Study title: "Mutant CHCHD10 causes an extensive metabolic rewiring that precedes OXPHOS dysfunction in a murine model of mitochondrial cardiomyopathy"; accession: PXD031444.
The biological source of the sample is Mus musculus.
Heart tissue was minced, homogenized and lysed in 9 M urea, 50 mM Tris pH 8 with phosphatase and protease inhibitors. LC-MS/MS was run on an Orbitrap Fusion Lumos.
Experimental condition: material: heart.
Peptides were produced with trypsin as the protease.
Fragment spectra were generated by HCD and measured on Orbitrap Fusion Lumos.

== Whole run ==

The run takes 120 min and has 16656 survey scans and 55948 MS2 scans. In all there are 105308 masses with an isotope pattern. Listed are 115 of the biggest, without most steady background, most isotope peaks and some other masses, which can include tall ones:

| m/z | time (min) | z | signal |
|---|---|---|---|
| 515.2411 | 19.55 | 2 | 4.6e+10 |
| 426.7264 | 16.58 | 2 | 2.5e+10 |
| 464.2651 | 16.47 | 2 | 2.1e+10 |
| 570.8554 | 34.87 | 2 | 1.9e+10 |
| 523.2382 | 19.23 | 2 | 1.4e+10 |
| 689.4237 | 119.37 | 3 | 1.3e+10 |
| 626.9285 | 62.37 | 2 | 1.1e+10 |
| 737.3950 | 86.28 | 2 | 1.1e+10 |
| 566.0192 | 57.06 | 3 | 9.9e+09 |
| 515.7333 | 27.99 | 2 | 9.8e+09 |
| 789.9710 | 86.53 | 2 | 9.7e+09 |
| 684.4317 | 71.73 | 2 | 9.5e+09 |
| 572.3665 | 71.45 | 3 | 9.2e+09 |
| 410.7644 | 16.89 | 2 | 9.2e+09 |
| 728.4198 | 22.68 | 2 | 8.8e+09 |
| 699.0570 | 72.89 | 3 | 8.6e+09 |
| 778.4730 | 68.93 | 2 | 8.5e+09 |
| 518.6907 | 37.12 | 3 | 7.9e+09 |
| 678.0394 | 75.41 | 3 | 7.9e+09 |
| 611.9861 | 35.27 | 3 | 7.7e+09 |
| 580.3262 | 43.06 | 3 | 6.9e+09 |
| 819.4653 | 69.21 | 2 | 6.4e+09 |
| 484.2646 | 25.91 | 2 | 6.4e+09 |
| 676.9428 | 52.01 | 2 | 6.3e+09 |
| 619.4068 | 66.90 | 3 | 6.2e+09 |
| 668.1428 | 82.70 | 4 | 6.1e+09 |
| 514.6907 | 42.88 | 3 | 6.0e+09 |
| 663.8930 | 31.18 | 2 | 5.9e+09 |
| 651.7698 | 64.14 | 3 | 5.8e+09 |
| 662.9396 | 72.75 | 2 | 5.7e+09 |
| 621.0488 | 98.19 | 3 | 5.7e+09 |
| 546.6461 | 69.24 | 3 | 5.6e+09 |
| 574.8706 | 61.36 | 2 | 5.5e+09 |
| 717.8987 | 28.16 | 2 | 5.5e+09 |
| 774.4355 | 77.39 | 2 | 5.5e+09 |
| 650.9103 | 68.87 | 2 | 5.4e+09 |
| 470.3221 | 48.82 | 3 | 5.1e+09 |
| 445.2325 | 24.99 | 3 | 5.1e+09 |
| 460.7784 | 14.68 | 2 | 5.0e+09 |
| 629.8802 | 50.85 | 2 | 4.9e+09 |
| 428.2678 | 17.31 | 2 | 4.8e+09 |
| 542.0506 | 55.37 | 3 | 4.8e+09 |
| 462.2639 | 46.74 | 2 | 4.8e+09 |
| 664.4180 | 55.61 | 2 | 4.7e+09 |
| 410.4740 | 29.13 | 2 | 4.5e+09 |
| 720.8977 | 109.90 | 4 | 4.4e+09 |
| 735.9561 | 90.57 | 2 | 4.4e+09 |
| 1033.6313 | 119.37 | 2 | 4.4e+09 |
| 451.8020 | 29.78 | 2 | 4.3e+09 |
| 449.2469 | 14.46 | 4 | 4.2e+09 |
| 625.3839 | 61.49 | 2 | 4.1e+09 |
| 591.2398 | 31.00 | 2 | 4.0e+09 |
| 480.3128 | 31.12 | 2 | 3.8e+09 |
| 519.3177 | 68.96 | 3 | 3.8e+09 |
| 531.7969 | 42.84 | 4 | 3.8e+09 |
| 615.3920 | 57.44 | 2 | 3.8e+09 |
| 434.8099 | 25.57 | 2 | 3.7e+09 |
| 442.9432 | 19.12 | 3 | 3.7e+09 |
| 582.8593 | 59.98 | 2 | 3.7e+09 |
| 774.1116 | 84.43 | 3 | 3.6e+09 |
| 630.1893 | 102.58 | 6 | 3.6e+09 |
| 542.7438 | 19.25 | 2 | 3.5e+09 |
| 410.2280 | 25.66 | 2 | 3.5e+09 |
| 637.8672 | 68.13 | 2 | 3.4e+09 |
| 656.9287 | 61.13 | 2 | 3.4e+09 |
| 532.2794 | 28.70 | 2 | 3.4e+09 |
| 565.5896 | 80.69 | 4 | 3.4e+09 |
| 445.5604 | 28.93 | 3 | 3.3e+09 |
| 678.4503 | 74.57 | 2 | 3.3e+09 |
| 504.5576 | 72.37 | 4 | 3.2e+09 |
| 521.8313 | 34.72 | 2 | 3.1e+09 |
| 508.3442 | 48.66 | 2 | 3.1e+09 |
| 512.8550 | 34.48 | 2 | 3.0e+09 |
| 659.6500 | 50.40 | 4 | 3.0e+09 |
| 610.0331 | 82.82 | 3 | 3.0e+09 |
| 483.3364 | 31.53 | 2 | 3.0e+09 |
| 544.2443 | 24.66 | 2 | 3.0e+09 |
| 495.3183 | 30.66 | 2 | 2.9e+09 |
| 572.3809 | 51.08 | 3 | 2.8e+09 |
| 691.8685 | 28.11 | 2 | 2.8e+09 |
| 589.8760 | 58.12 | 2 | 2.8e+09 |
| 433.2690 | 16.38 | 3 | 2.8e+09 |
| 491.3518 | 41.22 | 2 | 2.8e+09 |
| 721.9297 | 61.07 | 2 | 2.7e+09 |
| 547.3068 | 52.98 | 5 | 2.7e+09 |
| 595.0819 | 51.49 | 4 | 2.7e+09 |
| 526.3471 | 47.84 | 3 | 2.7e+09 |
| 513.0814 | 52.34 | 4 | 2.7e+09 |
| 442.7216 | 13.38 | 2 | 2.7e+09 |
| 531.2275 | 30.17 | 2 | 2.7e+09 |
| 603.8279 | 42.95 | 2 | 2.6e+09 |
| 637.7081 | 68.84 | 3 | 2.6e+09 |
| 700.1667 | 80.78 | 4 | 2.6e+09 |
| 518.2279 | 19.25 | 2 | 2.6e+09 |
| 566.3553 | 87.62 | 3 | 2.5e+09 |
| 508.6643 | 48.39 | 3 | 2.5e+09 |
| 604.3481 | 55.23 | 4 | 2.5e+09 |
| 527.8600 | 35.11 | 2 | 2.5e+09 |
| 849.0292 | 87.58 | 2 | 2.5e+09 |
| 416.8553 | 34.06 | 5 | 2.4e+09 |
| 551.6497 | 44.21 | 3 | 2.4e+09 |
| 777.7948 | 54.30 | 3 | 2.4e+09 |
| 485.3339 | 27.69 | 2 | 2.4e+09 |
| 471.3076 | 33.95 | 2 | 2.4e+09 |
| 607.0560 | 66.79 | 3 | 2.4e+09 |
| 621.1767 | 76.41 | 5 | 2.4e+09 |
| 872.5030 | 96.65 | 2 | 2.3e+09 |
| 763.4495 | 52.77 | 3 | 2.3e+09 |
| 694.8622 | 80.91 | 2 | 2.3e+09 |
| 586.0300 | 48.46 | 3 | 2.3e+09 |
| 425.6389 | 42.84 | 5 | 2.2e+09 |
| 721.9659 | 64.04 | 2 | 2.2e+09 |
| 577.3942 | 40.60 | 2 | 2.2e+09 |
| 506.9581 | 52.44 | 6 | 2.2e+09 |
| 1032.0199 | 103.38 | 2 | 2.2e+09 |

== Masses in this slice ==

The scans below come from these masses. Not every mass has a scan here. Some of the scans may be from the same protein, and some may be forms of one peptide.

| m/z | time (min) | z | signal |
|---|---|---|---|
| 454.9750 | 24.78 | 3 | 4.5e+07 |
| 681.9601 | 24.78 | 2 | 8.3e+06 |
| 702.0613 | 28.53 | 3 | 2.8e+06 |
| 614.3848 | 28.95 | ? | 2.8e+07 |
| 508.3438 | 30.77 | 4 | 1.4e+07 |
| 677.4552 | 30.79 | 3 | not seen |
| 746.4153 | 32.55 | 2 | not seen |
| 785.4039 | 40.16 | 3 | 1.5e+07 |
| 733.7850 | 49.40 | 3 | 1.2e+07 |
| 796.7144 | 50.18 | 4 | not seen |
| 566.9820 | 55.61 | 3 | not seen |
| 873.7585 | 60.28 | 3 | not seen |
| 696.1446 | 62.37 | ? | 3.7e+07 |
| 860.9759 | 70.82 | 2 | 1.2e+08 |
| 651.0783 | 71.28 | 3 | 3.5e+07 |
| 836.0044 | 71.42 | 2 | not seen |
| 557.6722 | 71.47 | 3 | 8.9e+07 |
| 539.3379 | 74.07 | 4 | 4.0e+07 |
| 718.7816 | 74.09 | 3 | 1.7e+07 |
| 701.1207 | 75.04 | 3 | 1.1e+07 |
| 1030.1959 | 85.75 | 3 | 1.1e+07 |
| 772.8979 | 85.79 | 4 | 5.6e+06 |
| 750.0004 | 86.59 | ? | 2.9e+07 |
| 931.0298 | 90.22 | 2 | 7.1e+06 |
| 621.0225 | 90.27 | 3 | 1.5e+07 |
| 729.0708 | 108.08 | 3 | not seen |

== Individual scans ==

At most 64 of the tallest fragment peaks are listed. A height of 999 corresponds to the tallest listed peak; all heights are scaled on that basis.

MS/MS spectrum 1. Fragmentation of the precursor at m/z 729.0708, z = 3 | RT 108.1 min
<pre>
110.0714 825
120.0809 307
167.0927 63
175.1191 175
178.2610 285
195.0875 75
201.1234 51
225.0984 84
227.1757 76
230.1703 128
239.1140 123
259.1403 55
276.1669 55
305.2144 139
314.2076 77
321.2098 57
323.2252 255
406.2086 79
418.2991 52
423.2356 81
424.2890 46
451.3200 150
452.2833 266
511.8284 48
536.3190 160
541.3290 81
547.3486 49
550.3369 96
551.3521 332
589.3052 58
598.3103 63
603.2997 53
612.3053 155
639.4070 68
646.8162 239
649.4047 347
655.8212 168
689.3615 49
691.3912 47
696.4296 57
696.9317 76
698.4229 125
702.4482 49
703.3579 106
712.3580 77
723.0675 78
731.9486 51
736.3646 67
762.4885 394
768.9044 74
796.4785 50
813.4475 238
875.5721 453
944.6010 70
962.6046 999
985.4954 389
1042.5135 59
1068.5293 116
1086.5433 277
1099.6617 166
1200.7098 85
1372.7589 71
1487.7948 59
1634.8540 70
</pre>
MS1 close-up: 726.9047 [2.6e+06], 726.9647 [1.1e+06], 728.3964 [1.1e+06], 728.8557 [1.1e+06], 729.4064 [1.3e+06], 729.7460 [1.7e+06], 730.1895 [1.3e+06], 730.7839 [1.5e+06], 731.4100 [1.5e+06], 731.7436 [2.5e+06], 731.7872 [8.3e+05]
Matched peaks: {"110.0714": "H immonium", "120.0809": "F immonium", "175.1191": "y1", "201.1234": "internal SL", "225.0984": "internal HS", "227.1757": "internal LI", "239.1140": "internal TH", "259.1403": "y2-NH3", "276.1669": "y2", "305.2144": "tag ion", "314.2076": "internal SLI", "406.2086": "y3-NH3", "423.2356": "y3", "424.2890": "a1", "452.2833": "b1", "536.3190": "y4", "541.3290": "y9-H2O(2+)", "550.3369": "y9(2+)", "551.3521": "b2", "603.2997": "b8-H2O(2+)", "612.3053": "b8(2+)", "646.8162": "b9-H2O(2+)", "649.4047": "y5", "655.8212": "b9(2+)", "698.4229": "b3", "703.3579": "b10-H2O(2+)", "712.3580": "b10(2+)", "723.0675": "prec-H2O(3+)", "762.4885": "y6", "768.9044": "b11(2+)", "813.4475": "b4", "875.5721": "y7", "944.6010": "y8-H2O", "962.6046": "y8", "985.4954": "b6", "1068.5293": "b7-H2O", "1086.5433": "b7", "1099.6617": "y9", "1200.7098": "y10", "1372.7589": "y12", "1487.7948": "y13", "1634.8540": "y14"}
Plausible peptides:
1. (+304.21)-FVFDGDTHSLIILFTR, firm, 99%
From: Titin (Ttn, A2ASS6)

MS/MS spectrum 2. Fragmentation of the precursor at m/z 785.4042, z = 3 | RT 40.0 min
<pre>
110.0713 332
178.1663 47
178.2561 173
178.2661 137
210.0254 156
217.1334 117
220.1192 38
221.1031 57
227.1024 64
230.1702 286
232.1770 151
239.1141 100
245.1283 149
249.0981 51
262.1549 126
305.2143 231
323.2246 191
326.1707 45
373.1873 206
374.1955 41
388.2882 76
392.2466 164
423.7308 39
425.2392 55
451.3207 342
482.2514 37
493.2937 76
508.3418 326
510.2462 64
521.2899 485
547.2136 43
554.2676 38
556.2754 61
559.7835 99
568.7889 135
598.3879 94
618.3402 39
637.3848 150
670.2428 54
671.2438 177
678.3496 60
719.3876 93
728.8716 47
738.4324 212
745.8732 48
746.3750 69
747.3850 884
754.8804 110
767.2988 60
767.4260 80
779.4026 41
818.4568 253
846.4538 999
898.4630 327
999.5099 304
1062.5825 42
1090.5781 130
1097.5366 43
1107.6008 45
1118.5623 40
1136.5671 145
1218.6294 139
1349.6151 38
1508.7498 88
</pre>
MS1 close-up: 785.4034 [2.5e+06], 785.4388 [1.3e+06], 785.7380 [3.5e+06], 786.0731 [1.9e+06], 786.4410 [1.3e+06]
Matched peaks: {"110.0713": "H immonium", "217.1334": "internal PF-CO", "221.1031": "internal HT-H2O", "227.1024": "internal EP", "239.1141": "internal HT", "245.1283": "internal PF", "305.2143": "tag ion", "326.1707": "internal PQ(+0.98)V", "373.1873": "internal PFQ", "392.2466": "b1", "451.3207": "y1", "493.2937": "a2", "508.3418": "y2", "510.2462": "internal PFQH", "521.2899": "b2", "559.7835": "y7-H2O(2+)", "568.7889": "y7(2+)", "618.3402": "b3", "637.3848": "y3", "678.3496": "b9(2+)", "719.3876": "a4", "728.8716": "b10(2+)", "738.4324": "y4", "745.8732": "y10-H2O(2+)", "746.3750": "y10-H2O(2+) isotope", "747.3850": "b4", "754.8804": "y10(2+)", "779.4026": "prec-H2O(3+)", "818.4568": "a5", "846.4538": "b5", "898.4630": "y5", "999.5099": "y6", "1062.5825": "a7", "1090.5781": "b7", "1118.5623": "y7-H2O", "1136.5671": "y7", "1218.6294": "b8", "1508.7498": "y10"}
Plausible peptides:
1. (+304.21)-SEPQ(+0.98)VPFQHTC(+57.02)TEGK(+304.21), firm, 99%
From: Titin (Ttn, A2ASS6)

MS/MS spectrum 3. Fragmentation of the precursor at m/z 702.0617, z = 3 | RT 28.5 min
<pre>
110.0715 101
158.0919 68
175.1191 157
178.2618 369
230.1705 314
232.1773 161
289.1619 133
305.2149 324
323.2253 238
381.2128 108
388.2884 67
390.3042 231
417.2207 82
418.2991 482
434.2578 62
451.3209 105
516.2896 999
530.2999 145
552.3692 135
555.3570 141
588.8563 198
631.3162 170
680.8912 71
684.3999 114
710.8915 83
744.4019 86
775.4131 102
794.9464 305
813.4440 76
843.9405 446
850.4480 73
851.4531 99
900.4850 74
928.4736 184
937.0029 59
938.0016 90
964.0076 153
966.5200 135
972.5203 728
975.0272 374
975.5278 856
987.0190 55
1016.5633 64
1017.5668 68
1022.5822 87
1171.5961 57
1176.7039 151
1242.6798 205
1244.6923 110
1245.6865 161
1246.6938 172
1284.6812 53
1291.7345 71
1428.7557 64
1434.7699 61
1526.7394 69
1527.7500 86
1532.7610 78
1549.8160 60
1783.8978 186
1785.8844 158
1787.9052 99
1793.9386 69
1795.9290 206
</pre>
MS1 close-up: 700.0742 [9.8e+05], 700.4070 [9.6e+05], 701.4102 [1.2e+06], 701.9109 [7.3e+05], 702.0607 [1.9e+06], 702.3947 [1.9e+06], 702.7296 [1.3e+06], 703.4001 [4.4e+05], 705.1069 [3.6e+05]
Matched peaks: {"110.0715": "H immonium", "158.0919": "y1-NH3", "175.1191": "y1", "289.1619": "y3", "305.2149": "tag ion", "390.3042": "a1", "417.2207": "y4", "418.2991": "b1", "516.2896": "y5", "555.3570": "b2", "588.8563": "y8(2+)", "631.3162": "y6", "680.8912": "b6(2+)", "684.3999": "b3", "710.8915": "y10(2+)", "744.4019": "y7", "775.4131": "y11(2+)", "794.9464": "b8(2+)", "813.4440": "b4", "843.9405": "y12(2+)", "928.4736": "b5", "1176.7039": "y8", "1291.7345": "y9", "1549.8160": "y11"}
Plausible peptides:
1. (+304.21)-IHEEDK(+304.21)IDVQGGR, firm, 99%
From: Titin (Ttn, A2ASS6)

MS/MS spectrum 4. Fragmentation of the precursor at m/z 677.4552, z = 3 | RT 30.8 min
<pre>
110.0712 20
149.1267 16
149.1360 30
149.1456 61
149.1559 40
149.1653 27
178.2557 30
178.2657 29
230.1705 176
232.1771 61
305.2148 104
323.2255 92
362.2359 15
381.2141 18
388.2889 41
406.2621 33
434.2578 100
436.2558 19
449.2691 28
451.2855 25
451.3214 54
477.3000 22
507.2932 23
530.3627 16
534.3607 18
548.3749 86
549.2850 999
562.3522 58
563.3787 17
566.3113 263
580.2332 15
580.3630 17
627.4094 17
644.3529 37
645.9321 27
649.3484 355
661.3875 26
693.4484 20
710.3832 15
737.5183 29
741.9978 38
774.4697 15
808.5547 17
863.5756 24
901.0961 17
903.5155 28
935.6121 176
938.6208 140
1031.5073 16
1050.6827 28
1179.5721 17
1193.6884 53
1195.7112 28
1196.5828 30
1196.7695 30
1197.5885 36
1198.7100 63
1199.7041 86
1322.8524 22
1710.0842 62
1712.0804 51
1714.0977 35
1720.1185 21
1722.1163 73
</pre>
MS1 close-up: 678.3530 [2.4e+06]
Matched peaks: {"305.2148": "tag ion", "451.3214": "y1", "530.3627": "y2-H2O", "548.3749": "y2", "737.5183": "b1", "741.9978": "b5(2+)", "808.5547": "b2", "1050.6827": "b4"}
Plausible peptides:
1. (+304.21)-K(+304.21)ALEK(+304.21)PK(+304.21), good, 90%
From: Titin (Ttn, A2ASS6)

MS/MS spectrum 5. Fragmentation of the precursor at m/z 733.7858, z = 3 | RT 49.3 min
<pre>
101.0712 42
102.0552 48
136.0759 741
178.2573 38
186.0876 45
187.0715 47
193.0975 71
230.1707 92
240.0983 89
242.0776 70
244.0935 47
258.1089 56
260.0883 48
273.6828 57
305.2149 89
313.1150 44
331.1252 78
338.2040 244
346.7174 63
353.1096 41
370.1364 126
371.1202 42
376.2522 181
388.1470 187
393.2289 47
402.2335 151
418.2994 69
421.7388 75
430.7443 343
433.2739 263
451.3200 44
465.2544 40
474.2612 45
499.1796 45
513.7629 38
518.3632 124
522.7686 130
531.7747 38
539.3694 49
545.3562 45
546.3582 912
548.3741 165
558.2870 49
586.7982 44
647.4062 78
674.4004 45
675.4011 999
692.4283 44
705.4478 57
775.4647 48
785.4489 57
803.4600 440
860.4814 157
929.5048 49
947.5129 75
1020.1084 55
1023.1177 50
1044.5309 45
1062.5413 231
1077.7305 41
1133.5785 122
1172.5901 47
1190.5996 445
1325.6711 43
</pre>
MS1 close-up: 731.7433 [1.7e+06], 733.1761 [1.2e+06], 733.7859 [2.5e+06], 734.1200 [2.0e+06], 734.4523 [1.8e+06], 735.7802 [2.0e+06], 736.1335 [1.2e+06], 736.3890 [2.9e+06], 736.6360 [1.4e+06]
Matched peaks: {"305.2149": "tag ion", "418.2994": "b1", "451.3200": "y1", "539.3694": "y4(2+)", "548.3741": "y2", "705.4478": "b4", "1077.7305": "y4"}
Plausible peptides:
1. (+304.21)-LSVTVTGC(+57.02)PK(+304.21)PK(+304.21), good, 90%
From: Titin (Ttn, A2ASS6)

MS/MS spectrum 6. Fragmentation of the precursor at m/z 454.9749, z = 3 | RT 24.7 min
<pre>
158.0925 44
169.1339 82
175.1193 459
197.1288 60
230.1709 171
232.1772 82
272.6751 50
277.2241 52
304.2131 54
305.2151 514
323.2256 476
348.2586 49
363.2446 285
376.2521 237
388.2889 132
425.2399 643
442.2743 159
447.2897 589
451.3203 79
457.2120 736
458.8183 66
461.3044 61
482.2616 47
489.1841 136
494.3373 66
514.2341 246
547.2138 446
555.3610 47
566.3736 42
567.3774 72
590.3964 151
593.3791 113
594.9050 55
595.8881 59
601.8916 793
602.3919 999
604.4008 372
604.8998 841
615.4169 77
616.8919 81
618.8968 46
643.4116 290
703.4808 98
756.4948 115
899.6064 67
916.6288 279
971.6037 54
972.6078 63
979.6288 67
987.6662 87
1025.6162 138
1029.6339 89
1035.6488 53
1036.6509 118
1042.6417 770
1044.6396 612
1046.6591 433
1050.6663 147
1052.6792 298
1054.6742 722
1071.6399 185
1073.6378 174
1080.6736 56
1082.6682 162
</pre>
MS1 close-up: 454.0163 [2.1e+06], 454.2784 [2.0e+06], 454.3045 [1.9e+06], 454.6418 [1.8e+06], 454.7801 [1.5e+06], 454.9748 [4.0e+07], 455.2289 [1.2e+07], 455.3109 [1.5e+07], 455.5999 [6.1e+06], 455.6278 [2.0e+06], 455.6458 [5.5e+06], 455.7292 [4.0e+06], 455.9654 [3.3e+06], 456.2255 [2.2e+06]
Matched peaks: {"158.0925": "y1-NH3", "175.1193": "y1", "304.2131": "y2(2+)", "305.2151": "tag ion", "348.2586": "a1", "376.2521": "b1", "447.2897": "b2", "458.8183": "y5(2+)", "494.3373": "y6(2+)", "590.3964": "y2-NH3", "594.9050": "b6(2+)", "615.4169": "a4", "643.4116": "b4", "703.4808": "y3-NH3", "756.4948": "b5", "899.6064": "y5-NH3", "916.6288": "y5", "987.6662": "y6"}
Plausible peptides:
1. (+304.21)-AAPVIK(+304.21)R, firm, 99%
From: Titin (Ttn, A2ASS6)

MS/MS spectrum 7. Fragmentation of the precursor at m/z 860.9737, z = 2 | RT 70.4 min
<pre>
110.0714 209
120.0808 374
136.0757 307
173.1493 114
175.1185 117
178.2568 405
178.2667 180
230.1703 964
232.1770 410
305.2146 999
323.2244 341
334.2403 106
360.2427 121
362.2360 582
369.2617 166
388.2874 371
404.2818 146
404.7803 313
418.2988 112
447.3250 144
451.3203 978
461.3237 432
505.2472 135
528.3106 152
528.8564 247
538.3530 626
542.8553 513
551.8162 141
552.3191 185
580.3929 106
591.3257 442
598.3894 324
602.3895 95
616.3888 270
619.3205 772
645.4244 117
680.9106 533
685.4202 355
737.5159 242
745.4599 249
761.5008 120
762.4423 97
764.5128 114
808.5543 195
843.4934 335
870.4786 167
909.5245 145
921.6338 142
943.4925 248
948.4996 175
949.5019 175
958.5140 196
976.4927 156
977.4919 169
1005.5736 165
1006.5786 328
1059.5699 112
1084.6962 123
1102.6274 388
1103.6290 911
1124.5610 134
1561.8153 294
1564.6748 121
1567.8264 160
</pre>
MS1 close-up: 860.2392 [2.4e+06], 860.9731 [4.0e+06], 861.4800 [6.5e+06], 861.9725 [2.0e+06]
Matched peaks: {"120.0808": "F immonium", "136.0757": "Y immonium", "305.2146": "tag ion", "334.2403": "a1", "362.2360": "b1", "451.3203": "y1", "505.2472": "internal PPYF", "551.8162": "y6(2+)", "552.3191": "y6(2+) isotope", "591.3257": "a3", "598.3894": "y2", "619.3205": "b3", "745.4599": "y3", "948.4996": "a6", "949.5019": "a6 isotope", "976.4927": "b6", "977.4919": "b6 isotope", "1005.5736": "y5", "1102.6274": "y6"}
Plausible peptides:
1. (+304.21)-GPC(+57.02)PPYFFK(+304.21), firm, 99%
From: Titin (Ttn, A2ASS6)
Probably mixed in: (+304.21)-K(+304.21)ALYFEYTDGTFSK(+304.21)/3 at m/z 861.48, with y2 538.3530, y3 685.4202, b2 808.5543, y5 843.4934, b3 921.6338, y6 958.5140, y7 1059.5699, b4 1084.6962

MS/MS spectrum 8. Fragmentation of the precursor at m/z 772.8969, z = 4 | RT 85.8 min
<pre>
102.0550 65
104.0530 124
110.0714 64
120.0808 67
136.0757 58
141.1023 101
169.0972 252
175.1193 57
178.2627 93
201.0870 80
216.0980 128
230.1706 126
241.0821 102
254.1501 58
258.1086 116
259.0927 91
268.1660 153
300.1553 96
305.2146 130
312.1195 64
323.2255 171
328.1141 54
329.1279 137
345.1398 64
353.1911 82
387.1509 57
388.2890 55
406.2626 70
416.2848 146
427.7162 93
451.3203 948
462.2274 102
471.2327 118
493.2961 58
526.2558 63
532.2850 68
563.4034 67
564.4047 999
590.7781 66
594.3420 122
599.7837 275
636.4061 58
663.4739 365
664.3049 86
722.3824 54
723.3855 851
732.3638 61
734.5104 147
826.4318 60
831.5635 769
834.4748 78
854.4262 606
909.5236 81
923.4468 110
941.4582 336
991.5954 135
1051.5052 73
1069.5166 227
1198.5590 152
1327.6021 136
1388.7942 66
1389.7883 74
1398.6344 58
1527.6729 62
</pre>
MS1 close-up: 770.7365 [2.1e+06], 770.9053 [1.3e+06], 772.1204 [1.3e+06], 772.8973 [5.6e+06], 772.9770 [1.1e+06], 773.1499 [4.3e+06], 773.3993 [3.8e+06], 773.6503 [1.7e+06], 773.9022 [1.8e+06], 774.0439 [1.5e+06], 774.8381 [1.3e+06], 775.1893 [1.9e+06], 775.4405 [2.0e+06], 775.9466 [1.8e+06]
Matched peaks: {"102.0550": "E immonium", "104.0530": "M immonium", "141.1023": "internal PA-CO", "169.0972": "internal PA", "201.0870": "internal EA", "216.0980": "internal SQ", "241.0821": "internal EE-H2O", "258.1086": "internal QE", "259.0927": "internal EE", "268.1660": "internal PAV", "300.1553": "internal LAD", "305.2146": "tag ion", "329.1279": "internal C(+57.02)PA", "345.1398": "internal SQE", "387.1509": "internal QEE", "406.2626": "b1", "416.2848": "y5(2+)", "451.3203": "y1", "493.2961": "b2", "564.4047": "y2", "594.3420": "b3", "663.4739": "y3", "723.3855": "b4", "734.5104": "y4", "826.4318": "a5", "831.5635": "y5", "854.4262": "b5", "923.4468": "b6-H2O", "941.4582": "b6", "991.5954": "y6", "1051.5052": "b7-H2O", "1069.5166": "b7", "1198.5590": "b8", "1327.6021": "b9", "1398.6344": "b10", "1527.6729": "b11"}
Plausible peptides:
1. (+304.21)-TSTEMSQEEAEGTLADLC(+57.02)PAVLK(+304.21), firm, 99%
From: Titin (Ttn, A2ASS6)

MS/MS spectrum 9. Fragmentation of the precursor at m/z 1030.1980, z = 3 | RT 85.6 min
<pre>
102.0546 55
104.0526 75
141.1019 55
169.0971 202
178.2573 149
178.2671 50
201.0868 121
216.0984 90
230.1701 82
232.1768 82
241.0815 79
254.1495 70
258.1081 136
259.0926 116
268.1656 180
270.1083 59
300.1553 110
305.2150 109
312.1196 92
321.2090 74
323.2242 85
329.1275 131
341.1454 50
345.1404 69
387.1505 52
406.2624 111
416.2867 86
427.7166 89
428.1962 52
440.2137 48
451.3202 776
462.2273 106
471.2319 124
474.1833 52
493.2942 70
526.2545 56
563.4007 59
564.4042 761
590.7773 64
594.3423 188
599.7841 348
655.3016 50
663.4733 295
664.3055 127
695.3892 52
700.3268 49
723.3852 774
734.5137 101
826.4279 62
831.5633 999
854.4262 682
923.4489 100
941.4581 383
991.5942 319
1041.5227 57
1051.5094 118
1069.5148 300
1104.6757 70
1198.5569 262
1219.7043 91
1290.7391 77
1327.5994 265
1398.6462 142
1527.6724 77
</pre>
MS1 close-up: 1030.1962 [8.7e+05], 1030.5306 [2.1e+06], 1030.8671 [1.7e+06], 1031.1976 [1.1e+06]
Same neutral mass as scan 8, in a different charge state and at about the same time. The peaks in common include that scan's b11, y1, y2, y3, y4, y5, y5(2+) and y6.
Matched peaks: {"102.0546": "E immonium", "104.0526": "M immonium", "141.1019": "internal PA-CO", "169.0971": "internal PA", "201.0868": "internal EA", "216.0984": "internal SQ", "241.0815": "internal EE-H2O", "258.1081": "internal QE", "259.0926": "internal EE", "268.1656": "internal PAV", "300.1553": "internal LAD", "305.2150": "tag ion", "329.1275": "internal C(+57.02)PA", "345.1404": "internal SQE", "387.1505": "internal QEE", "406.2624": "b1", "416.2867": "y5(2+)", "428.1962": "internal C(+57.02)PAV", "451.3202": "y1", "474.1833": "internal SQEE", "493.2942": "b2", "564.4042": "y2", "594.3423": "b3", "663.4733": "y3", "695.3892": "a4", "723.3852": "b4", "734.5137": "y4", "826.4279": "a5", "831.5633": "y5", "854.4262": "b5", "923.4489": "b6-H2O", "941.4581": "b6", "991.5942": "y6", "1041.5227": "a7", "1051.5094": "b7-H2O", "1069.5148": "b7", "1104.6757": "y7", "1198.5569": "b8", "1219.7043": "y8", "1290.7391": "y9", "1327.5994": "b9", "1398.6462": "b10", "1527.6724": "b11"}
Plausible peptides:
1. (+304.21)-TSTEMSQEEAEGTLADLC(+57.02)PAVLK(+304.21), firm, 99%
From: Titin (Ttn, A2ASS6)

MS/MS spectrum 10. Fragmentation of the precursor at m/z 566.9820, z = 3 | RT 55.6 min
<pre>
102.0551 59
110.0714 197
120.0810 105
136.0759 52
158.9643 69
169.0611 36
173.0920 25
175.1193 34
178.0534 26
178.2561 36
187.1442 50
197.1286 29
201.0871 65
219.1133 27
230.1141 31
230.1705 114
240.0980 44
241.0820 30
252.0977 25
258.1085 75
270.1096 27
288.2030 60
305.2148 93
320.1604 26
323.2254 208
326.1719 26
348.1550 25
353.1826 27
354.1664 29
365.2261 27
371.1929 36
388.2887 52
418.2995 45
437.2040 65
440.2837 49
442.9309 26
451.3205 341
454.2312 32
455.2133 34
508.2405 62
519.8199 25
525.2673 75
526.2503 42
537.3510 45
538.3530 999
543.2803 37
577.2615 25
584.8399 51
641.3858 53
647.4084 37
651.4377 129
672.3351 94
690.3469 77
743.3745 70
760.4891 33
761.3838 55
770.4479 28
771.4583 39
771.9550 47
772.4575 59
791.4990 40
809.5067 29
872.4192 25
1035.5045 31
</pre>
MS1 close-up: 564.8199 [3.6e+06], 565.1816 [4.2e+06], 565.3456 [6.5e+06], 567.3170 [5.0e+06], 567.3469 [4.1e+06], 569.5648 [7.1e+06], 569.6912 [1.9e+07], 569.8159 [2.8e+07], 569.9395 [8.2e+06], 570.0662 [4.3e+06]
Matched peaks: {"102.0551": "E immonium", "120.0810": "F immonium", "173.0920": "internal TA", "201.0871": "internal AE", "219.1133": "internal AF", "230.1141": "a2", "240.0980": "b2-H2O", "241.0820": "b2-NH3", "258.1085": "b2", "305.2148": "tag ion", "320.1604": "internal TAF", "348.1550": "internal FAE", "353.1826": "b3-H2O", "354.1664": "b3-NH3", "371.1929": "b3", "451.3205": "y1", "454.2312": "b4-H2O", "455.2133": "b4-NH3", "525.2673": "b5-H2O", "526.2503": "b5-NH3", "538.3530": "y2", "543.2803": "b5", "651.4377": "y3", "672.3351": "b6-H2O", "690.3469": "b6", "743.3745": "b7-H2O", "761.3838": "b7", "791.4990": "y5-H2O", "809.5067": "y5", "872.4192": "b8-H2O"}
Plausible peptides:
1. QEITAFAEGTISK(+304.21), firm, 99%
From: Titin (Ttn, A2ASS6)

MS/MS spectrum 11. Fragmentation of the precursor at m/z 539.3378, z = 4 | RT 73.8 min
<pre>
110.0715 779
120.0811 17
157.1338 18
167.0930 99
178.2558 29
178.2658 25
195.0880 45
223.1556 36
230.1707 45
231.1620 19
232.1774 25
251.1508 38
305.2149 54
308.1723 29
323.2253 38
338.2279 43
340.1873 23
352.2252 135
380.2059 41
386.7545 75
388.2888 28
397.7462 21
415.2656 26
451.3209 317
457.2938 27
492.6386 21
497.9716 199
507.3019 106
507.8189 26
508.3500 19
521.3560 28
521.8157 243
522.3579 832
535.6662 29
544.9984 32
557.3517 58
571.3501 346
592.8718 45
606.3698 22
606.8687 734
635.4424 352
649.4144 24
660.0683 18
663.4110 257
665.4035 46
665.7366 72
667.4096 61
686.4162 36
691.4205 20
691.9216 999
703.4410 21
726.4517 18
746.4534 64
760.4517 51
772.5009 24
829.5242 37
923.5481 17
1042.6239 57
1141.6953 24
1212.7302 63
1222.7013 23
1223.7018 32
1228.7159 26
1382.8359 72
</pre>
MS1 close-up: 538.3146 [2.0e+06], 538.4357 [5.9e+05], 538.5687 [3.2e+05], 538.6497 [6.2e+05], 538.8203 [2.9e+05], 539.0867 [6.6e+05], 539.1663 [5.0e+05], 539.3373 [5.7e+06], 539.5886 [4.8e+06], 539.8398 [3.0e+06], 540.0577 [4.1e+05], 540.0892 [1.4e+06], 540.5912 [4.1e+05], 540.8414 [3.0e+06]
Matched peaks: {"110.0715": "H immonium", "167.0930": "internal GH-CO", "195.0880": "internal GH", "223.1556": "internal HL-CO", "231.1620": "b1(2+)", "251.1508": "internal HL", "305.2149": "tag ion", "308.1723": "internal LGH", "340.1873": "internal IEP", "352.2252": "b3(2+)", "386.7545": "y4(2+)", "415.2656": "y5(2+)", "451.3209": "y1", "457.2938": "b5(2+)", "507.3019": "b11(3+)", "521.8157": "b6(2+)", "522.3579": "y2", "544.9984": "b12(3+)", "571.3501": "b7(2+)", "606.8687": "b8(2+)", "635.4424": "y3", "663.4110": "b9(2+)", "686.4162": "b3-NH3", "691.9216": "b10(2+)", "703.4410": "b3", "726.4517": "y11(2+)", "760.4517": "b11(2+)", "772.5009": "y4", "829.5242": "y5", "1042.6239": "b6", "1141.6953": "b7", "1212.7302": "b8", "1382.8359": "b10"}
Plausible peptides:
1. (+304.21)-RIEPLEVALGHLAK(+304.21), firm, 99%
From: Titin (Ttn, A2ASS6)

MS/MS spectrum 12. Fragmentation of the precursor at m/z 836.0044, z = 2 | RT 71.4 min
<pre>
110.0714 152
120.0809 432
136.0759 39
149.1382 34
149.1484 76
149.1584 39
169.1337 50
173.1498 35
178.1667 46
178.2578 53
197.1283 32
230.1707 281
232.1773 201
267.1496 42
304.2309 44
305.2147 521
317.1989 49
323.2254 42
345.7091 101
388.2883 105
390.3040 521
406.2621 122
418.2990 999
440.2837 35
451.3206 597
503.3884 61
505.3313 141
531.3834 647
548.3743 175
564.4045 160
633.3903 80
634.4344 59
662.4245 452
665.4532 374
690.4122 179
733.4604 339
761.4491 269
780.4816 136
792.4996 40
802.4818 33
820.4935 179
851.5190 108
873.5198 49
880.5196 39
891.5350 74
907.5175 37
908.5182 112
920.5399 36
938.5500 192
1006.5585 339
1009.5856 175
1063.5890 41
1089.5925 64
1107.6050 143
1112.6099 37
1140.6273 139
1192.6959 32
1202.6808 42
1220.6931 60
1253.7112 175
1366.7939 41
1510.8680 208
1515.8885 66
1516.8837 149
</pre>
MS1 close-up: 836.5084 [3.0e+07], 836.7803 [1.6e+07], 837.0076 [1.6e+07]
Matched peaks: {"305.2147": "tag ion", "390.3040": "a1", "418.2990": "b1", "451.3206": "y1", "503.3884": "a2", "531.3834": "b2", "564.4045": "y2", "634.4344": "a3", "662.4245": "b3", "665.4532": "y3", "733.4604": "b4", "780.4816": "y4", "792.4996": "a5", "802.4818": "b5-H2O", "820.4935": "b5", "851.5190": "y5", "873.5198": "b6-H2O", "891.5350": "b6", "920.5399": "y6-H2O", "938.5500": "y6", "1006.5585": "b7", "1009.5856": "y7", "1089.5925": "b8-H2O", "1107.6050": "b8", "1140.6273": "y8", "1192.6959": "a9", "1202.6808": "b9-H2O", "1220.6931": "b9", "1253.7112": "y9"}
Plausible peptides:
1. (+304.21)-ILMASADTLK(+304.21), firm, 99%
From: Titin (Ttn, A2ASS6)

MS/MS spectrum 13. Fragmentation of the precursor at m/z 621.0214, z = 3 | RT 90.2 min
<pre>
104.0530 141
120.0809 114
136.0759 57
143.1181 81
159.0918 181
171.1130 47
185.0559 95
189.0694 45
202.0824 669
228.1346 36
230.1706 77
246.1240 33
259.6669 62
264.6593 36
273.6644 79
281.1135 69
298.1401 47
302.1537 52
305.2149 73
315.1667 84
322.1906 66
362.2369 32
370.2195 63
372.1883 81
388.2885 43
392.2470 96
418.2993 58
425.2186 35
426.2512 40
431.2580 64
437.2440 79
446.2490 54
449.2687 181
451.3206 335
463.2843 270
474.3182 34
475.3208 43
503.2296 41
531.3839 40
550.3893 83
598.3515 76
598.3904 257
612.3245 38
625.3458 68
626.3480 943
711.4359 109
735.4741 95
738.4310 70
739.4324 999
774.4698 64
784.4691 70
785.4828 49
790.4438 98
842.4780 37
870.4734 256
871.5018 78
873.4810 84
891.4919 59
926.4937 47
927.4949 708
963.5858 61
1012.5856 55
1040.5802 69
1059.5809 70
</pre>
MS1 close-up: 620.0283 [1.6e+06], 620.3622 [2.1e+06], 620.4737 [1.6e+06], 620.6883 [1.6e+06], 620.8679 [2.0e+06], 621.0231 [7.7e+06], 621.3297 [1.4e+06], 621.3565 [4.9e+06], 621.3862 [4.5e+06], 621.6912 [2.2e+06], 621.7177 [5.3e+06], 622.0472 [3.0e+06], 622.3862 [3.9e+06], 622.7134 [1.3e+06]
Matched peaks: {"120.0809": "F immonium", "159.0918": "W immonium", "305.2149": "tag ion", "362.2369": "b1", "431.2580": "b2-H2O", "449.2687": "b2", "451.3206": "y1", "598.3904": "y2", "784.4691": "y3", "790.4438": "b5", "871.5018": "y4", "873.4810": "b6-H2O", "891.4919": "b6", "1059.5809": "b8-H2O"}
Plausible peptides:
1. (+304.21)-GSPPFTVSWFK(+304.21), firm, 99%
From: Titin (Ttn, A2ASS6)

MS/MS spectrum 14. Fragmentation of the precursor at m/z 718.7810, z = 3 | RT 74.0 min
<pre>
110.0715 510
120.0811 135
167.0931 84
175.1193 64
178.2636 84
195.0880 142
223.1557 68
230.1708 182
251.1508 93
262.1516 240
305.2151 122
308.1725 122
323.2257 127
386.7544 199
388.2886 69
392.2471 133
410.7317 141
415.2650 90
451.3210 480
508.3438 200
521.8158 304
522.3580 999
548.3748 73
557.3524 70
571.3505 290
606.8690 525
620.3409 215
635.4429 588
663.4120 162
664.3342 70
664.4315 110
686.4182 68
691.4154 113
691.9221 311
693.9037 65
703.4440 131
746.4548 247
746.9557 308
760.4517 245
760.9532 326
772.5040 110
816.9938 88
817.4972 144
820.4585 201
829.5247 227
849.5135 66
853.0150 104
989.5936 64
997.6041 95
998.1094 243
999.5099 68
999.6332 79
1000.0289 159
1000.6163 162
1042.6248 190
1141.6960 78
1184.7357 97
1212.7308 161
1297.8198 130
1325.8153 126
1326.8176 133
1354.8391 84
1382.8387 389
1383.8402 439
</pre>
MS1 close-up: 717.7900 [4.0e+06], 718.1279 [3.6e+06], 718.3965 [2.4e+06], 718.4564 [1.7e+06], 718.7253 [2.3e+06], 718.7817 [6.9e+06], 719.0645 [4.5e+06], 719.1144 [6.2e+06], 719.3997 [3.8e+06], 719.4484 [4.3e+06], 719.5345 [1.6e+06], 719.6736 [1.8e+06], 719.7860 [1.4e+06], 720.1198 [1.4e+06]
The same neutral mass as scan 11, at another charge and at about the same time. Shared peaks include scan 11's b11(2+), y1, y2, y3, y4, y4(2+), y5 and y5(2+).
Matched peaks: {"110.0715": "H immonium", "167.0931": "internal GH-CO", "195.0880": "internal GH", "223.1557": "internal HL-CO", "251.1508": "internal HL", "305.2151": "tag ion", "308.1725": "internal LGH", "386.7544": "y4(2+)", "415.2650": "y5(2+)", "451.3210": "y1", "521.8158": "b6(2+)", "522.3580": "y2", "571.3505": "b7(2+)", "606.8690": "b8(2+)", "635.4429": "y3", "663.4120": "b9(2+)", "686.4182": "b3-NH3", "691.9221": "b10(2+)", "703.4440": "b3", "760.4517": "b11(2+)", "760.9532": "b11(2+) isotope", "772.5040": "y4", "816.9938": "b12(2+)", "817.4972": "b12(2+) isotope", "829.5247": "y5", "1042.6248": "b6", "1141.6960": "b7", "1184.7357": "a8", "1212.7308": "b8", "1297.8198": "a9", "1325.8153": "b9", "1326.8176": "b9 isotope", "1354.8391": "y10", "1382.8387": "b10", "1383.8402": "b10 isotope"}
Plausible peptides:
1. (+304.21)-RIEPLEVALGHLAK(+304.21), firm, 99%
From: Titin (Ttn, A2ASS6)

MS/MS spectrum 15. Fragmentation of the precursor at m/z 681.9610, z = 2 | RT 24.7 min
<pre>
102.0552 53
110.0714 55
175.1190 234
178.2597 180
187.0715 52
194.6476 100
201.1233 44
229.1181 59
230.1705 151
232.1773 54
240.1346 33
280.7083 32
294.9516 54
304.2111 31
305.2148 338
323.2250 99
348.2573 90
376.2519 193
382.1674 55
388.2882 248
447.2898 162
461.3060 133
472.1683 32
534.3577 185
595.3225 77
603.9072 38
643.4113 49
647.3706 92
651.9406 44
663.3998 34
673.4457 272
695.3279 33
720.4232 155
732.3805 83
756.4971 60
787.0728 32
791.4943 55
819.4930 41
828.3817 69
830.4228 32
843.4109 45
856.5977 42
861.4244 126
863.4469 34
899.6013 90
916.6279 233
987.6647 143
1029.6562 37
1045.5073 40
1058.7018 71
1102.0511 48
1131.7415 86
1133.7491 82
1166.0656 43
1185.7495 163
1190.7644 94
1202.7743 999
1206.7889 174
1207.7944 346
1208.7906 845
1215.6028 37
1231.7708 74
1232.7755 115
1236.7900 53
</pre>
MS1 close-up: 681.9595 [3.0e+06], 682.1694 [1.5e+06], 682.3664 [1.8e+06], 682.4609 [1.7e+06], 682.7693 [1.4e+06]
The same neutral mass as scan 6, in a different charge state and at about the same time. The peaks in common include scan 6's b1, b2, b4, b5, y1, y5 and y6.
Matched peaks: {"175.1190": "y1", "305.2148": "tag ion", "348.2573": "a1", "376.2519": "b1", "447.2898": "b2", "643.4113": "b4", "673.4457": "prec-NH3(2+)", "756.4971": "b5", "899.6013": "y5-NH3", "916.6279": "y5", "987.6647": "y6"}
Plausible peptides:
1. (+304.21)-AAPVIK(+304.21)R, firm, 99%
From: Titin (Ttn, A2ASS6)

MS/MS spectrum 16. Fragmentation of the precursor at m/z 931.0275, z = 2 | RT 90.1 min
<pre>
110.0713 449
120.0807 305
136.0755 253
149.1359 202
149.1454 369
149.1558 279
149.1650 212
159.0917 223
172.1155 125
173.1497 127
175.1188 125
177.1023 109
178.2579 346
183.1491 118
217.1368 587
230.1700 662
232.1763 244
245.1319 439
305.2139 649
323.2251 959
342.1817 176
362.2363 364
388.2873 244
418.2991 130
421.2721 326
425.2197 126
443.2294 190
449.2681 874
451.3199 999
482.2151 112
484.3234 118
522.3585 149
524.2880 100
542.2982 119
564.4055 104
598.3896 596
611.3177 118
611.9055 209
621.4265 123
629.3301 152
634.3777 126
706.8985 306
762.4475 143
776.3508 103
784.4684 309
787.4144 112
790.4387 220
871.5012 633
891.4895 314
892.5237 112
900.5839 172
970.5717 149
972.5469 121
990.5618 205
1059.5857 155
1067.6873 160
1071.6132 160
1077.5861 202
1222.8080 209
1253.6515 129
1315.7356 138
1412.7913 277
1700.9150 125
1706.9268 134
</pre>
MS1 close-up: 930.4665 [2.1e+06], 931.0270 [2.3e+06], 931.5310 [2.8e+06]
Same neutral mass as scan 13, in a different charge state and at about the same time. Recurring here: that scan's b1, b2, b5, b6, y1, y2, y3 and y4.
Matched peaks: {"120.0807": "F immonium", "159.0917": "W immonium", "305.2139": "tag ion", "342.1817": "internal PPF", "362.2363": "b1", "421.2721": "a2", "443.2294": "internal PPFT", "449.2681": "b2", "451.3199": "y1", "542.2982": "internal PPFTV", "598.3896": "y2", "629.3301": "internal PPFTVS", "706.8985": "y9(2+)", "762.4475": "a5", "784.4684": "y3", "790.4387": "b5", "871.5012": "y4", "891.4895": "b6", "970.5717": "y5", "972.5469": "b7-H2O", "990.5618": "b7", "1059.5857": "b8-H2O", "1071.6132": "y6", "1077.5861": "b8", "1315.7356": "y8", "1412.7913": "y9"}
Plausible peptides:
1. (+304.21)-GSPPFTVSWFK(+304.21), firm, 99%
From: Titin (Ttn, A2ASS6)

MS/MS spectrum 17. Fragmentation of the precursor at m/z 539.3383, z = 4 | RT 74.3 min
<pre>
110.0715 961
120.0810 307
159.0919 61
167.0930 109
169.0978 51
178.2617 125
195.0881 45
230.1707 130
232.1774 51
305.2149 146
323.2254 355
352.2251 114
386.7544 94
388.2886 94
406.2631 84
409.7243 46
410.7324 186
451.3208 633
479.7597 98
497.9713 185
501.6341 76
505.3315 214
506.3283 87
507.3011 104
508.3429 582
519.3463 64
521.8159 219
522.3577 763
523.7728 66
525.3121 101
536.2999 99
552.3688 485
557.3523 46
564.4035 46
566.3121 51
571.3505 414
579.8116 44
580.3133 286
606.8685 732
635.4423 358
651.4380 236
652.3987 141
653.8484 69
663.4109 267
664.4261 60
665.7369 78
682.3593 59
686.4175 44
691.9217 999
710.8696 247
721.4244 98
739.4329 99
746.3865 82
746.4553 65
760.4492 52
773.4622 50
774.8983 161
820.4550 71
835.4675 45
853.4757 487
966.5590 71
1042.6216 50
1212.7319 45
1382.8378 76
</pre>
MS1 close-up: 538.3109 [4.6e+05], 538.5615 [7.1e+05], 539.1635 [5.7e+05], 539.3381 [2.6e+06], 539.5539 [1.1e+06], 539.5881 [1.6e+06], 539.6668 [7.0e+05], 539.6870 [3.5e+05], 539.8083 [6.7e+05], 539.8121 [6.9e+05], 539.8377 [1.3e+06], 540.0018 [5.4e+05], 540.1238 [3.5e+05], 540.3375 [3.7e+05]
The same precursor as scan 11. Recurring here: scan 11's b10, b10(2+), b11(2+), b11(3+), y1, y2, y3 and y4(2+).
Matched peaks: {"110.0715": "H immonium", "167.0930": "internal GH-CO", "195.0881": "internal GH", "305.2149": "tag ion", "352.2251": "b3(2+)", "386.7544": "y4(2+)", "451.3208": "y1", "505.3315": "y2-NH3", "507.3011": "b11(3+)", "521.8159": "b6(2+)", "522.3577": "y2", "571.3505": "b7(2+)", "606.8685": "b8(2+)", "635.4423": "y3", "663.4109": "b9(2+)", "686.4175": "b3-NH3", "691.9217": "b10(2+)", "760.4492": "b11(2+)", "1042.6216": "b6", "1212.7319": "b8", "1382.8378": "b10"}
Plausible peptides:
1. (+304.21)-RIEPLEVALGHLAK(+304.21), firm, 99%
From: Titin (Ttn, A2ASS6)

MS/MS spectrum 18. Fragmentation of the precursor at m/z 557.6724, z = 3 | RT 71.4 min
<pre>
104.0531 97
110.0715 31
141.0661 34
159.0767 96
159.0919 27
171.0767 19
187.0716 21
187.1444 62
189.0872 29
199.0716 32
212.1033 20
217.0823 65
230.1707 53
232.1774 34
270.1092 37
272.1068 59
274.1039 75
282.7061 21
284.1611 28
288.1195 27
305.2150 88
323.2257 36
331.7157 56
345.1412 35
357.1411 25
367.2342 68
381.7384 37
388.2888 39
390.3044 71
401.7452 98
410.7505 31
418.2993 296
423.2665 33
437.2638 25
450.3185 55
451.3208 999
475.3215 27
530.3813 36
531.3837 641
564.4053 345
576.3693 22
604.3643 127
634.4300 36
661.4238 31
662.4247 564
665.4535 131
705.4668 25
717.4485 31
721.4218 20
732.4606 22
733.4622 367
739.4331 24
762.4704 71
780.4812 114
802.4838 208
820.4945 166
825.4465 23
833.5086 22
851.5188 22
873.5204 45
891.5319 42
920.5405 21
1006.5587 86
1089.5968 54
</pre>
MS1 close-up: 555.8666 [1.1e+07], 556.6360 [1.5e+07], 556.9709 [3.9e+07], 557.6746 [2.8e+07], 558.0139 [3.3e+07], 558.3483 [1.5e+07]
Same neutral mass as scan 12, at another charge and at about the same time. Recurring here: scan 12's b5, b6, b7, y1, y2, y3, y4 and y5.
Matched peaks: {"104.0531": "M immonium", "141.0661": "internal AS-H2O", "159.0767": "internal AS", "187.0716": "internal AD", "189.0872": "internal DT-CO", "199.0716": "internal DT-H2O", "217.0823": "internal DT", "270.1092": "internal ADT-H2O", "274.1039": "internal SAD", "282.7061": "y2(2+)", "288.1195": "internal ADT", "305.2150": "tag ion", "345.1412": "internal ASAD", "381.7384": "y4-H2O(2+)", "390.3044": "a1", "418.2993": "b1", "451.3208": "y1", "531.3837": "b2", "564.4053": "y2", "634.4300": "a3", "662.4247": "b3", "665.4535": "y3", "705.4668": "a4", "733.4622": "b4", "762.4704": "y4-H2O", "780.4812": "y4", "802.4838": "b5-H2O", "820.4945": "b5", "833.5086": "y5-H2O", "851.5188": "y5", "873.5204": "b6-H2O", "891.5319": "b6", "920.5405": "y6-H2O", "1006.5587": "b7", "1089.5968": "b8-H2O"}
Plausible peptides:
1. (+304.21)-ILMASADTLK(+304.21), firm, 99%
From: Titin (Ttn, A2ASS6)

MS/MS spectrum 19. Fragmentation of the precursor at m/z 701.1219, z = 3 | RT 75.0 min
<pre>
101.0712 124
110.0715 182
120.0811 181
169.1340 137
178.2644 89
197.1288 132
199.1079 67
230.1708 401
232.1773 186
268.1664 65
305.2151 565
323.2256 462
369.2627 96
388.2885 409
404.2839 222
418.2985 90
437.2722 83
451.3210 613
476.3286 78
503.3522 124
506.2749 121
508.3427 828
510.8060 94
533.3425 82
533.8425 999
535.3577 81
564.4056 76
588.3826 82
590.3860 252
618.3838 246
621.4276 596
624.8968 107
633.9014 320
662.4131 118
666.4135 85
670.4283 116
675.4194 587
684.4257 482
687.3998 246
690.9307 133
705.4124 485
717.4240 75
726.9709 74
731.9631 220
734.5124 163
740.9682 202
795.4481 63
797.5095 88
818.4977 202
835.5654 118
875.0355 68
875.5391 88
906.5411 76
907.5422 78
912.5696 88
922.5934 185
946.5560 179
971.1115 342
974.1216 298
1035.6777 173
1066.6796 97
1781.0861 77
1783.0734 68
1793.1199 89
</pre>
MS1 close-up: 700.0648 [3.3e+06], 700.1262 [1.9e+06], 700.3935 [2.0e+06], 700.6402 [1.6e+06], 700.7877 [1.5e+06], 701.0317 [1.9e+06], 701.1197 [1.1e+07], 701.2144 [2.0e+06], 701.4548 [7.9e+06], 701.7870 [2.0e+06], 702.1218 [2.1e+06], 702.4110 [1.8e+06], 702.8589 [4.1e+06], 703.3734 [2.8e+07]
Matched peaks: {"305.2151": "tag ion", "369.2627": "b1(2+)", "451.3210": "y1", "476.3286": "b3(2+)", "508.3427": "y2", "533.8425": "b4(2+)", "590.3860": "b5(2+)", "621.4276": "y3", "624.8968": "b6-H2O(2+)", "633.9014": "b6(2+)", "675.4194": "b7-H2O(2+)", "684.4257": "b7(2+)", "731.9631": "b8-H2O(2+)", "734.5124": "y4", "740.9682": "b8(2+)", "797.5095": "b9(2+)", "835.5654": "y5", "922.5934": "y6", "1035.6777": "y7", "1066.6796": "b4"}
Plausible peptides:
1. (+304.21)-K(+304.21)LTDISTIIGK(+304.21), firm, 99%
From: Titin (Ttn, A2ASS6)

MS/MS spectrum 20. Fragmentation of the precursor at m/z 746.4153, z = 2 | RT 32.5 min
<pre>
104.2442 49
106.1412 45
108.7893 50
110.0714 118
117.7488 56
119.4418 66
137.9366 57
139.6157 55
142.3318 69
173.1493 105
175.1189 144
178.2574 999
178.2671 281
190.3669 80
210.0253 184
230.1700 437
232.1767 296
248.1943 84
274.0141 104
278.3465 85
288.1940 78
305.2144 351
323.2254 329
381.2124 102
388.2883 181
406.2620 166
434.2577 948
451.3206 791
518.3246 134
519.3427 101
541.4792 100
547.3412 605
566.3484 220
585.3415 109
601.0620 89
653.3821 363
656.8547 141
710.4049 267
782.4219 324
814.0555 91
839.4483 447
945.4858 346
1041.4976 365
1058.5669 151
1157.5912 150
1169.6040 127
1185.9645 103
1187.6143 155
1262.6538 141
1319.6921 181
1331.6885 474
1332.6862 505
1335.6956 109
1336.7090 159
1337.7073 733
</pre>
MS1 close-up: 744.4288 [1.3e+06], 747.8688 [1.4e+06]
Matched peaks: {"305.2144": "tag ion", "406.2620": "a1", "434.2577": "b1", "451.3206": "y1", "519.3427": "a2", "547.3412": "b2", "566.3484": "y2", "653.3821": "y3", "710.4049": "b3", "782.4219": "y4", "839.4483": "b4", "945.4858": "y5", "1041.4976": "b6", "1058.5669": "y6"}
Plausible peptides:
1. (+304.21)-EIYESDK(+304.21), firm, 99%
From: Titin (Ttn, A2ASS6)

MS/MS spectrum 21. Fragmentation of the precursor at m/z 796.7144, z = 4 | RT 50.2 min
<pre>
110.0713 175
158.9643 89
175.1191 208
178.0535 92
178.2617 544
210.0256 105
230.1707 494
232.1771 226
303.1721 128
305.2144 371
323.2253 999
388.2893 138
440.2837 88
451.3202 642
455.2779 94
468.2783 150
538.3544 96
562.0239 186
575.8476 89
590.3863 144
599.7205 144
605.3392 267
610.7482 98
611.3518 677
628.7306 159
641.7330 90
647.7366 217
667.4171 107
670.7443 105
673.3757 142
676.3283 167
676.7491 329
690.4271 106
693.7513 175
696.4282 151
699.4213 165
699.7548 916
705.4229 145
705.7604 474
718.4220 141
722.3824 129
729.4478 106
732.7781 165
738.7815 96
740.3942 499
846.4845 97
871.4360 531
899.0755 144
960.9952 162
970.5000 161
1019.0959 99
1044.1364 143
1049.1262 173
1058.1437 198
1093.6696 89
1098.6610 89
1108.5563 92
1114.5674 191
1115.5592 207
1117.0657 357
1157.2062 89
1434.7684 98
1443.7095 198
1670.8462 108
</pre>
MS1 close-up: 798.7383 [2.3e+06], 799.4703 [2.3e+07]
Matched peaks: {"305.2144": "tag ion", "451.3202": "y1", "562.0239": "b7(3+)", "599.7205": "b8(3+)", "611.3518": "y2", "628.7306": "b9(3+)", "647.7366": "b10(3+)", "676.7491": "b11(3+)", "705.7604": "b12(3+)", "722.3824": "y3-H2O", "738.7815": "b13(3+)", "740.3942": "y3", "871.4360": "y4", "899.0755": "b8(2+)", "970.5000": "y5", "1049.1262": "b12-H2O(2+)", "1058.1437": "b12(2+)", "1098.6610": "b13-H2O(2+)", "1157.2062": "b14(2+)"}
Plausible peptides:
1. (+304.21)-K(+304.21)LK(+304.21)ETNGLSGSSVVMEC(+57.02)K(+304.21), firm, 99%
From: Titin (Ttn, A2ASS6)

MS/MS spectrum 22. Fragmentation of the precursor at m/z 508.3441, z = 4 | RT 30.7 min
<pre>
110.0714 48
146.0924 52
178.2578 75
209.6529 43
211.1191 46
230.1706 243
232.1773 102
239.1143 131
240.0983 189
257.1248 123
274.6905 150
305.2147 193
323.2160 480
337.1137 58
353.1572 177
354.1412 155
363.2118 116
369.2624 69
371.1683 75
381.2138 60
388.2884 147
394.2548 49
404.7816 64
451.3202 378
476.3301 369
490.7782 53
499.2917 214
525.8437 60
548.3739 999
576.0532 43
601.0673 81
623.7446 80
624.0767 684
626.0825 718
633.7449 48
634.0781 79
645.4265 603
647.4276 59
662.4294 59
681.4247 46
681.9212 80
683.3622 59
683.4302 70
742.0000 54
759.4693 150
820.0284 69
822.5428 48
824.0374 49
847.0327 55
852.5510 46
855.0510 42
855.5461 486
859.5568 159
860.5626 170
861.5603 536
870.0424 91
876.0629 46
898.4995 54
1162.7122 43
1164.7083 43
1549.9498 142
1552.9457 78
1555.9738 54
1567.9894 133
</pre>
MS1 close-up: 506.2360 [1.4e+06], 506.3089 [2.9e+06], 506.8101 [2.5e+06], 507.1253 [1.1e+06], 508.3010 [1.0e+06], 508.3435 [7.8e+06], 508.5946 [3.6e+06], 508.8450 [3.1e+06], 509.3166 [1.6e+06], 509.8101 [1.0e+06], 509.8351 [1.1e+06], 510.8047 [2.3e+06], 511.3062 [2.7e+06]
The same neutral mass as scan 4, at another charge and at about the same time. Shared peaks include scan 4's b5(2+), y1 and y2.
Matched peaks: {"274.6905": "y2(2+)", "305.2147": "tag ion", "369.2624": "b1(2+)", "404.7816": "b2(2+)", "451.3202": "y1", "525.8437": "b4(2+)", "548.3739": "y2", "647.4276": "y6(2+)", "742.0000": "b5(2+)"}
Plausible peptides:
1. (+304.21)-K(+304.21)ALEK(+304.21)PK(+304.21), firm, 99%
From: Titin (Ttn, A2ASS6)

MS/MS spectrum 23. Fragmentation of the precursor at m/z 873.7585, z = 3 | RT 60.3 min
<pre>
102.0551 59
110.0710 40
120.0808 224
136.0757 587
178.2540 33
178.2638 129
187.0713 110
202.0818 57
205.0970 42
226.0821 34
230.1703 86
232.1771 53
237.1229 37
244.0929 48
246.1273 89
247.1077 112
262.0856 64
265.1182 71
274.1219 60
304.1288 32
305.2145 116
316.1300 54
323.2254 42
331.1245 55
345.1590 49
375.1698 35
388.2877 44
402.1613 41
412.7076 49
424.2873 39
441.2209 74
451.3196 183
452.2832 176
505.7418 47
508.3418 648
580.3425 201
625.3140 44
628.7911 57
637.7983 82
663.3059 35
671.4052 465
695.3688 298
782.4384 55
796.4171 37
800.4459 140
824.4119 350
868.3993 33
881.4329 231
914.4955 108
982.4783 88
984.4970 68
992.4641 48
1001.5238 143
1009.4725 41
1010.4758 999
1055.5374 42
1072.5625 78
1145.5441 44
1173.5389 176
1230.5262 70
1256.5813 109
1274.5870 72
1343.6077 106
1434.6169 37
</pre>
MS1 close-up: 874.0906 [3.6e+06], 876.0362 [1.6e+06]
Matched peaks: {"102.0551": "E immonium", "120.0808": "F immonium", "136.0757": "Y immonium", "187.0713": "internal EG", "202.0818": "internal SN", "237.1229": "internal YT-CO", "244.0929": "internal QD", "246.1273": "internal C(+57.02)L-CO", "247.1077": "internal YT-H2O", "262.0856": "internal TC(+57.02)", "265.1182": "internal YT", "274.1219": "internal C(+57.02)L", "305.2145": "tag ion", "331.1245": "internal SNE", "345.1590": "internal C(+57.02)LA", "375.1698": "internal TC(+57.02)L", "402.1613": "internal ASNE", "424.2873": "a1", "451.3196": "y1", "452.2832": "b1", "508.3418": "y2", "580.3425": "b2", "671.4052": "y3", "695.3688": "b3", "782.4384": "y4-H2O", "796.4171": "a4", "800.4459": "y4", "824.4119": "b4", "881.4329": "b5", "914.4955": "y5", "982.4783": "a6", "984.4970": "y6-NH3", "992.4641": "b6-H2O", "1001.5238": "y6", "1010.4758": "b6", "1055.5374": "y7-NH3", "1072.5625": "y7", "1145.5441": "a7", "1173.5389": "b7", "1256.5813": "b8-H2O", "1274.5870": "b8", "1434.6169": "b9"}
Plausible peptides:
1. (+304.21)-FQDEGEYTC(+57.02)LASNEYGK(+304.21), firm, 99%
From: Titin (Ttn, A2ASS6)

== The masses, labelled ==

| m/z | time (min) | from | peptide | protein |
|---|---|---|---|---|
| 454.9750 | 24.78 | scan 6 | (+304.21)-AAPVIK(+304.21)R | Ttn |
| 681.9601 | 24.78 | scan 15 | (+304.21)-AAPVIK(+304.21)R | Ttn |
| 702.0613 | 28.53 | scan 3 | (+304.21)-IHEEDK(+304.21)IDVQGGR | Ttn |
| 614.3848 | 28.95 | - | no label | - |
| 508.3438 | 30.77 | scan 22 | (+304.21)-K(+304.21)ALEK(+304.21)PK(+304.21) | Ttn |
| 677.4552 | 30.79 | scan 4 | (+304.21)-K(+304.21)ALEK(+304.21)PK(+304.21) | Ttn |
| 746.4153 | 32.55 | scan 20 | (+304.21)-EIYESDK(+304.21) | Ttn |
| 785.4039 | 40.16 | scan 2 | (+304.21)-SEPQ(+0.98)VPFQHTC(+57.02)TEGK(+304.21) | Ttn |
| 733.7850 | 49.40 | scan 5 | (+304.21)-LSVTVTGC(+57.02)PK(+304.21)PK(+304.21) | Ttn |
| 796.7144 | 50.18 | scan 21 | (+304.21)-K(+304.21)LK(+304.21)ETNGLSGSSVVMEC(+57.02)K(+304.21) | Ttn |
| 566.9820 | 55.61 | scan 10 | QEITAFAEGTISK(+304.21) | Ttn |
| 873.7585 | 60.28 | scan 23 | (+304.21)-FQDEGEYTC(+57.02)LASNEYGK(+304.21) | Ttn |
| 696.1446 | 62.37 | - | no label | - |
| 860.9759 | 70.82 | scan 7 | (+304.21)-GPC(+57.02)PPYFFK(+304.21) | Ttn |
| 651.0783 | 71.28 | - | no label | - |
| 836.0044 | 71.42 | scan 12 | (+304.21)-ILMASADTLK(+304.21) | Ttn |
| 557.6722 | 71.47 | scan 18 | (+304.21)-ILMASADTLK(+304.21) | Ttn |
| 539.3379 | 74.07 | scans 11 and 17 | (+304.21)-RIEPLEVALGHLAK(+304.21) | Ttn |
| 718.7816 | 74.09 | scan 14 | (+304.21)-RIEPLEVALGHLAK(+304.21) | Ttn |
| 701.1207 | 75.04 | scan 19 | (+304.21)-K(+304.21)LTDISTIIGK(+304.21) | Ttn |
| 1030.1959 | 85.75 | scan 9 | (+304.21)-TSTEMSQEEAEGTLADLC(+57.02)PAVLK(+304.21) | Ttn |
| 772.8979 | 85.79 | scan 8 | (+304.21)-TSTEMSQEEAEGTLADLC(+57.02)PAVLK(+304.21) | Ttn |
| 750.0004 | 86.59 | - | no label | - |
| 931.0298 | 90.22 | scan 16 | (+304.21)-GSPPFTVSWFK(+304.21) | Ttn |
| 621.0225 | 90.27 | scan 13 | (+304.21)-GSPPFTVSWFK(+304.21) | Ttn |
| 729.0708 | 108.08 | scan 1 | (+304.21)-FVFDGDTHSLIILFTR | Ttn |

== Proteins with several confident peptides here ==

- Scans 1, 2, 3, 4, 5, 6, 7, 8, 9, 10, 11, 12, 13, 14, 15, 16, 17, 18, 19, 20, 21, 22 and 23: 16 peptides of Titin (Ttn, A2ASS6). These scans cover residues 3528-3539, 3557-3589, 3614-3629, 3756-3768, 3952-3976, 4159-4171, 4233-4255, 4342-4362, 4383-4389, 8385-8395, 8575-8592 and 8688-8698 of its 35213 residues.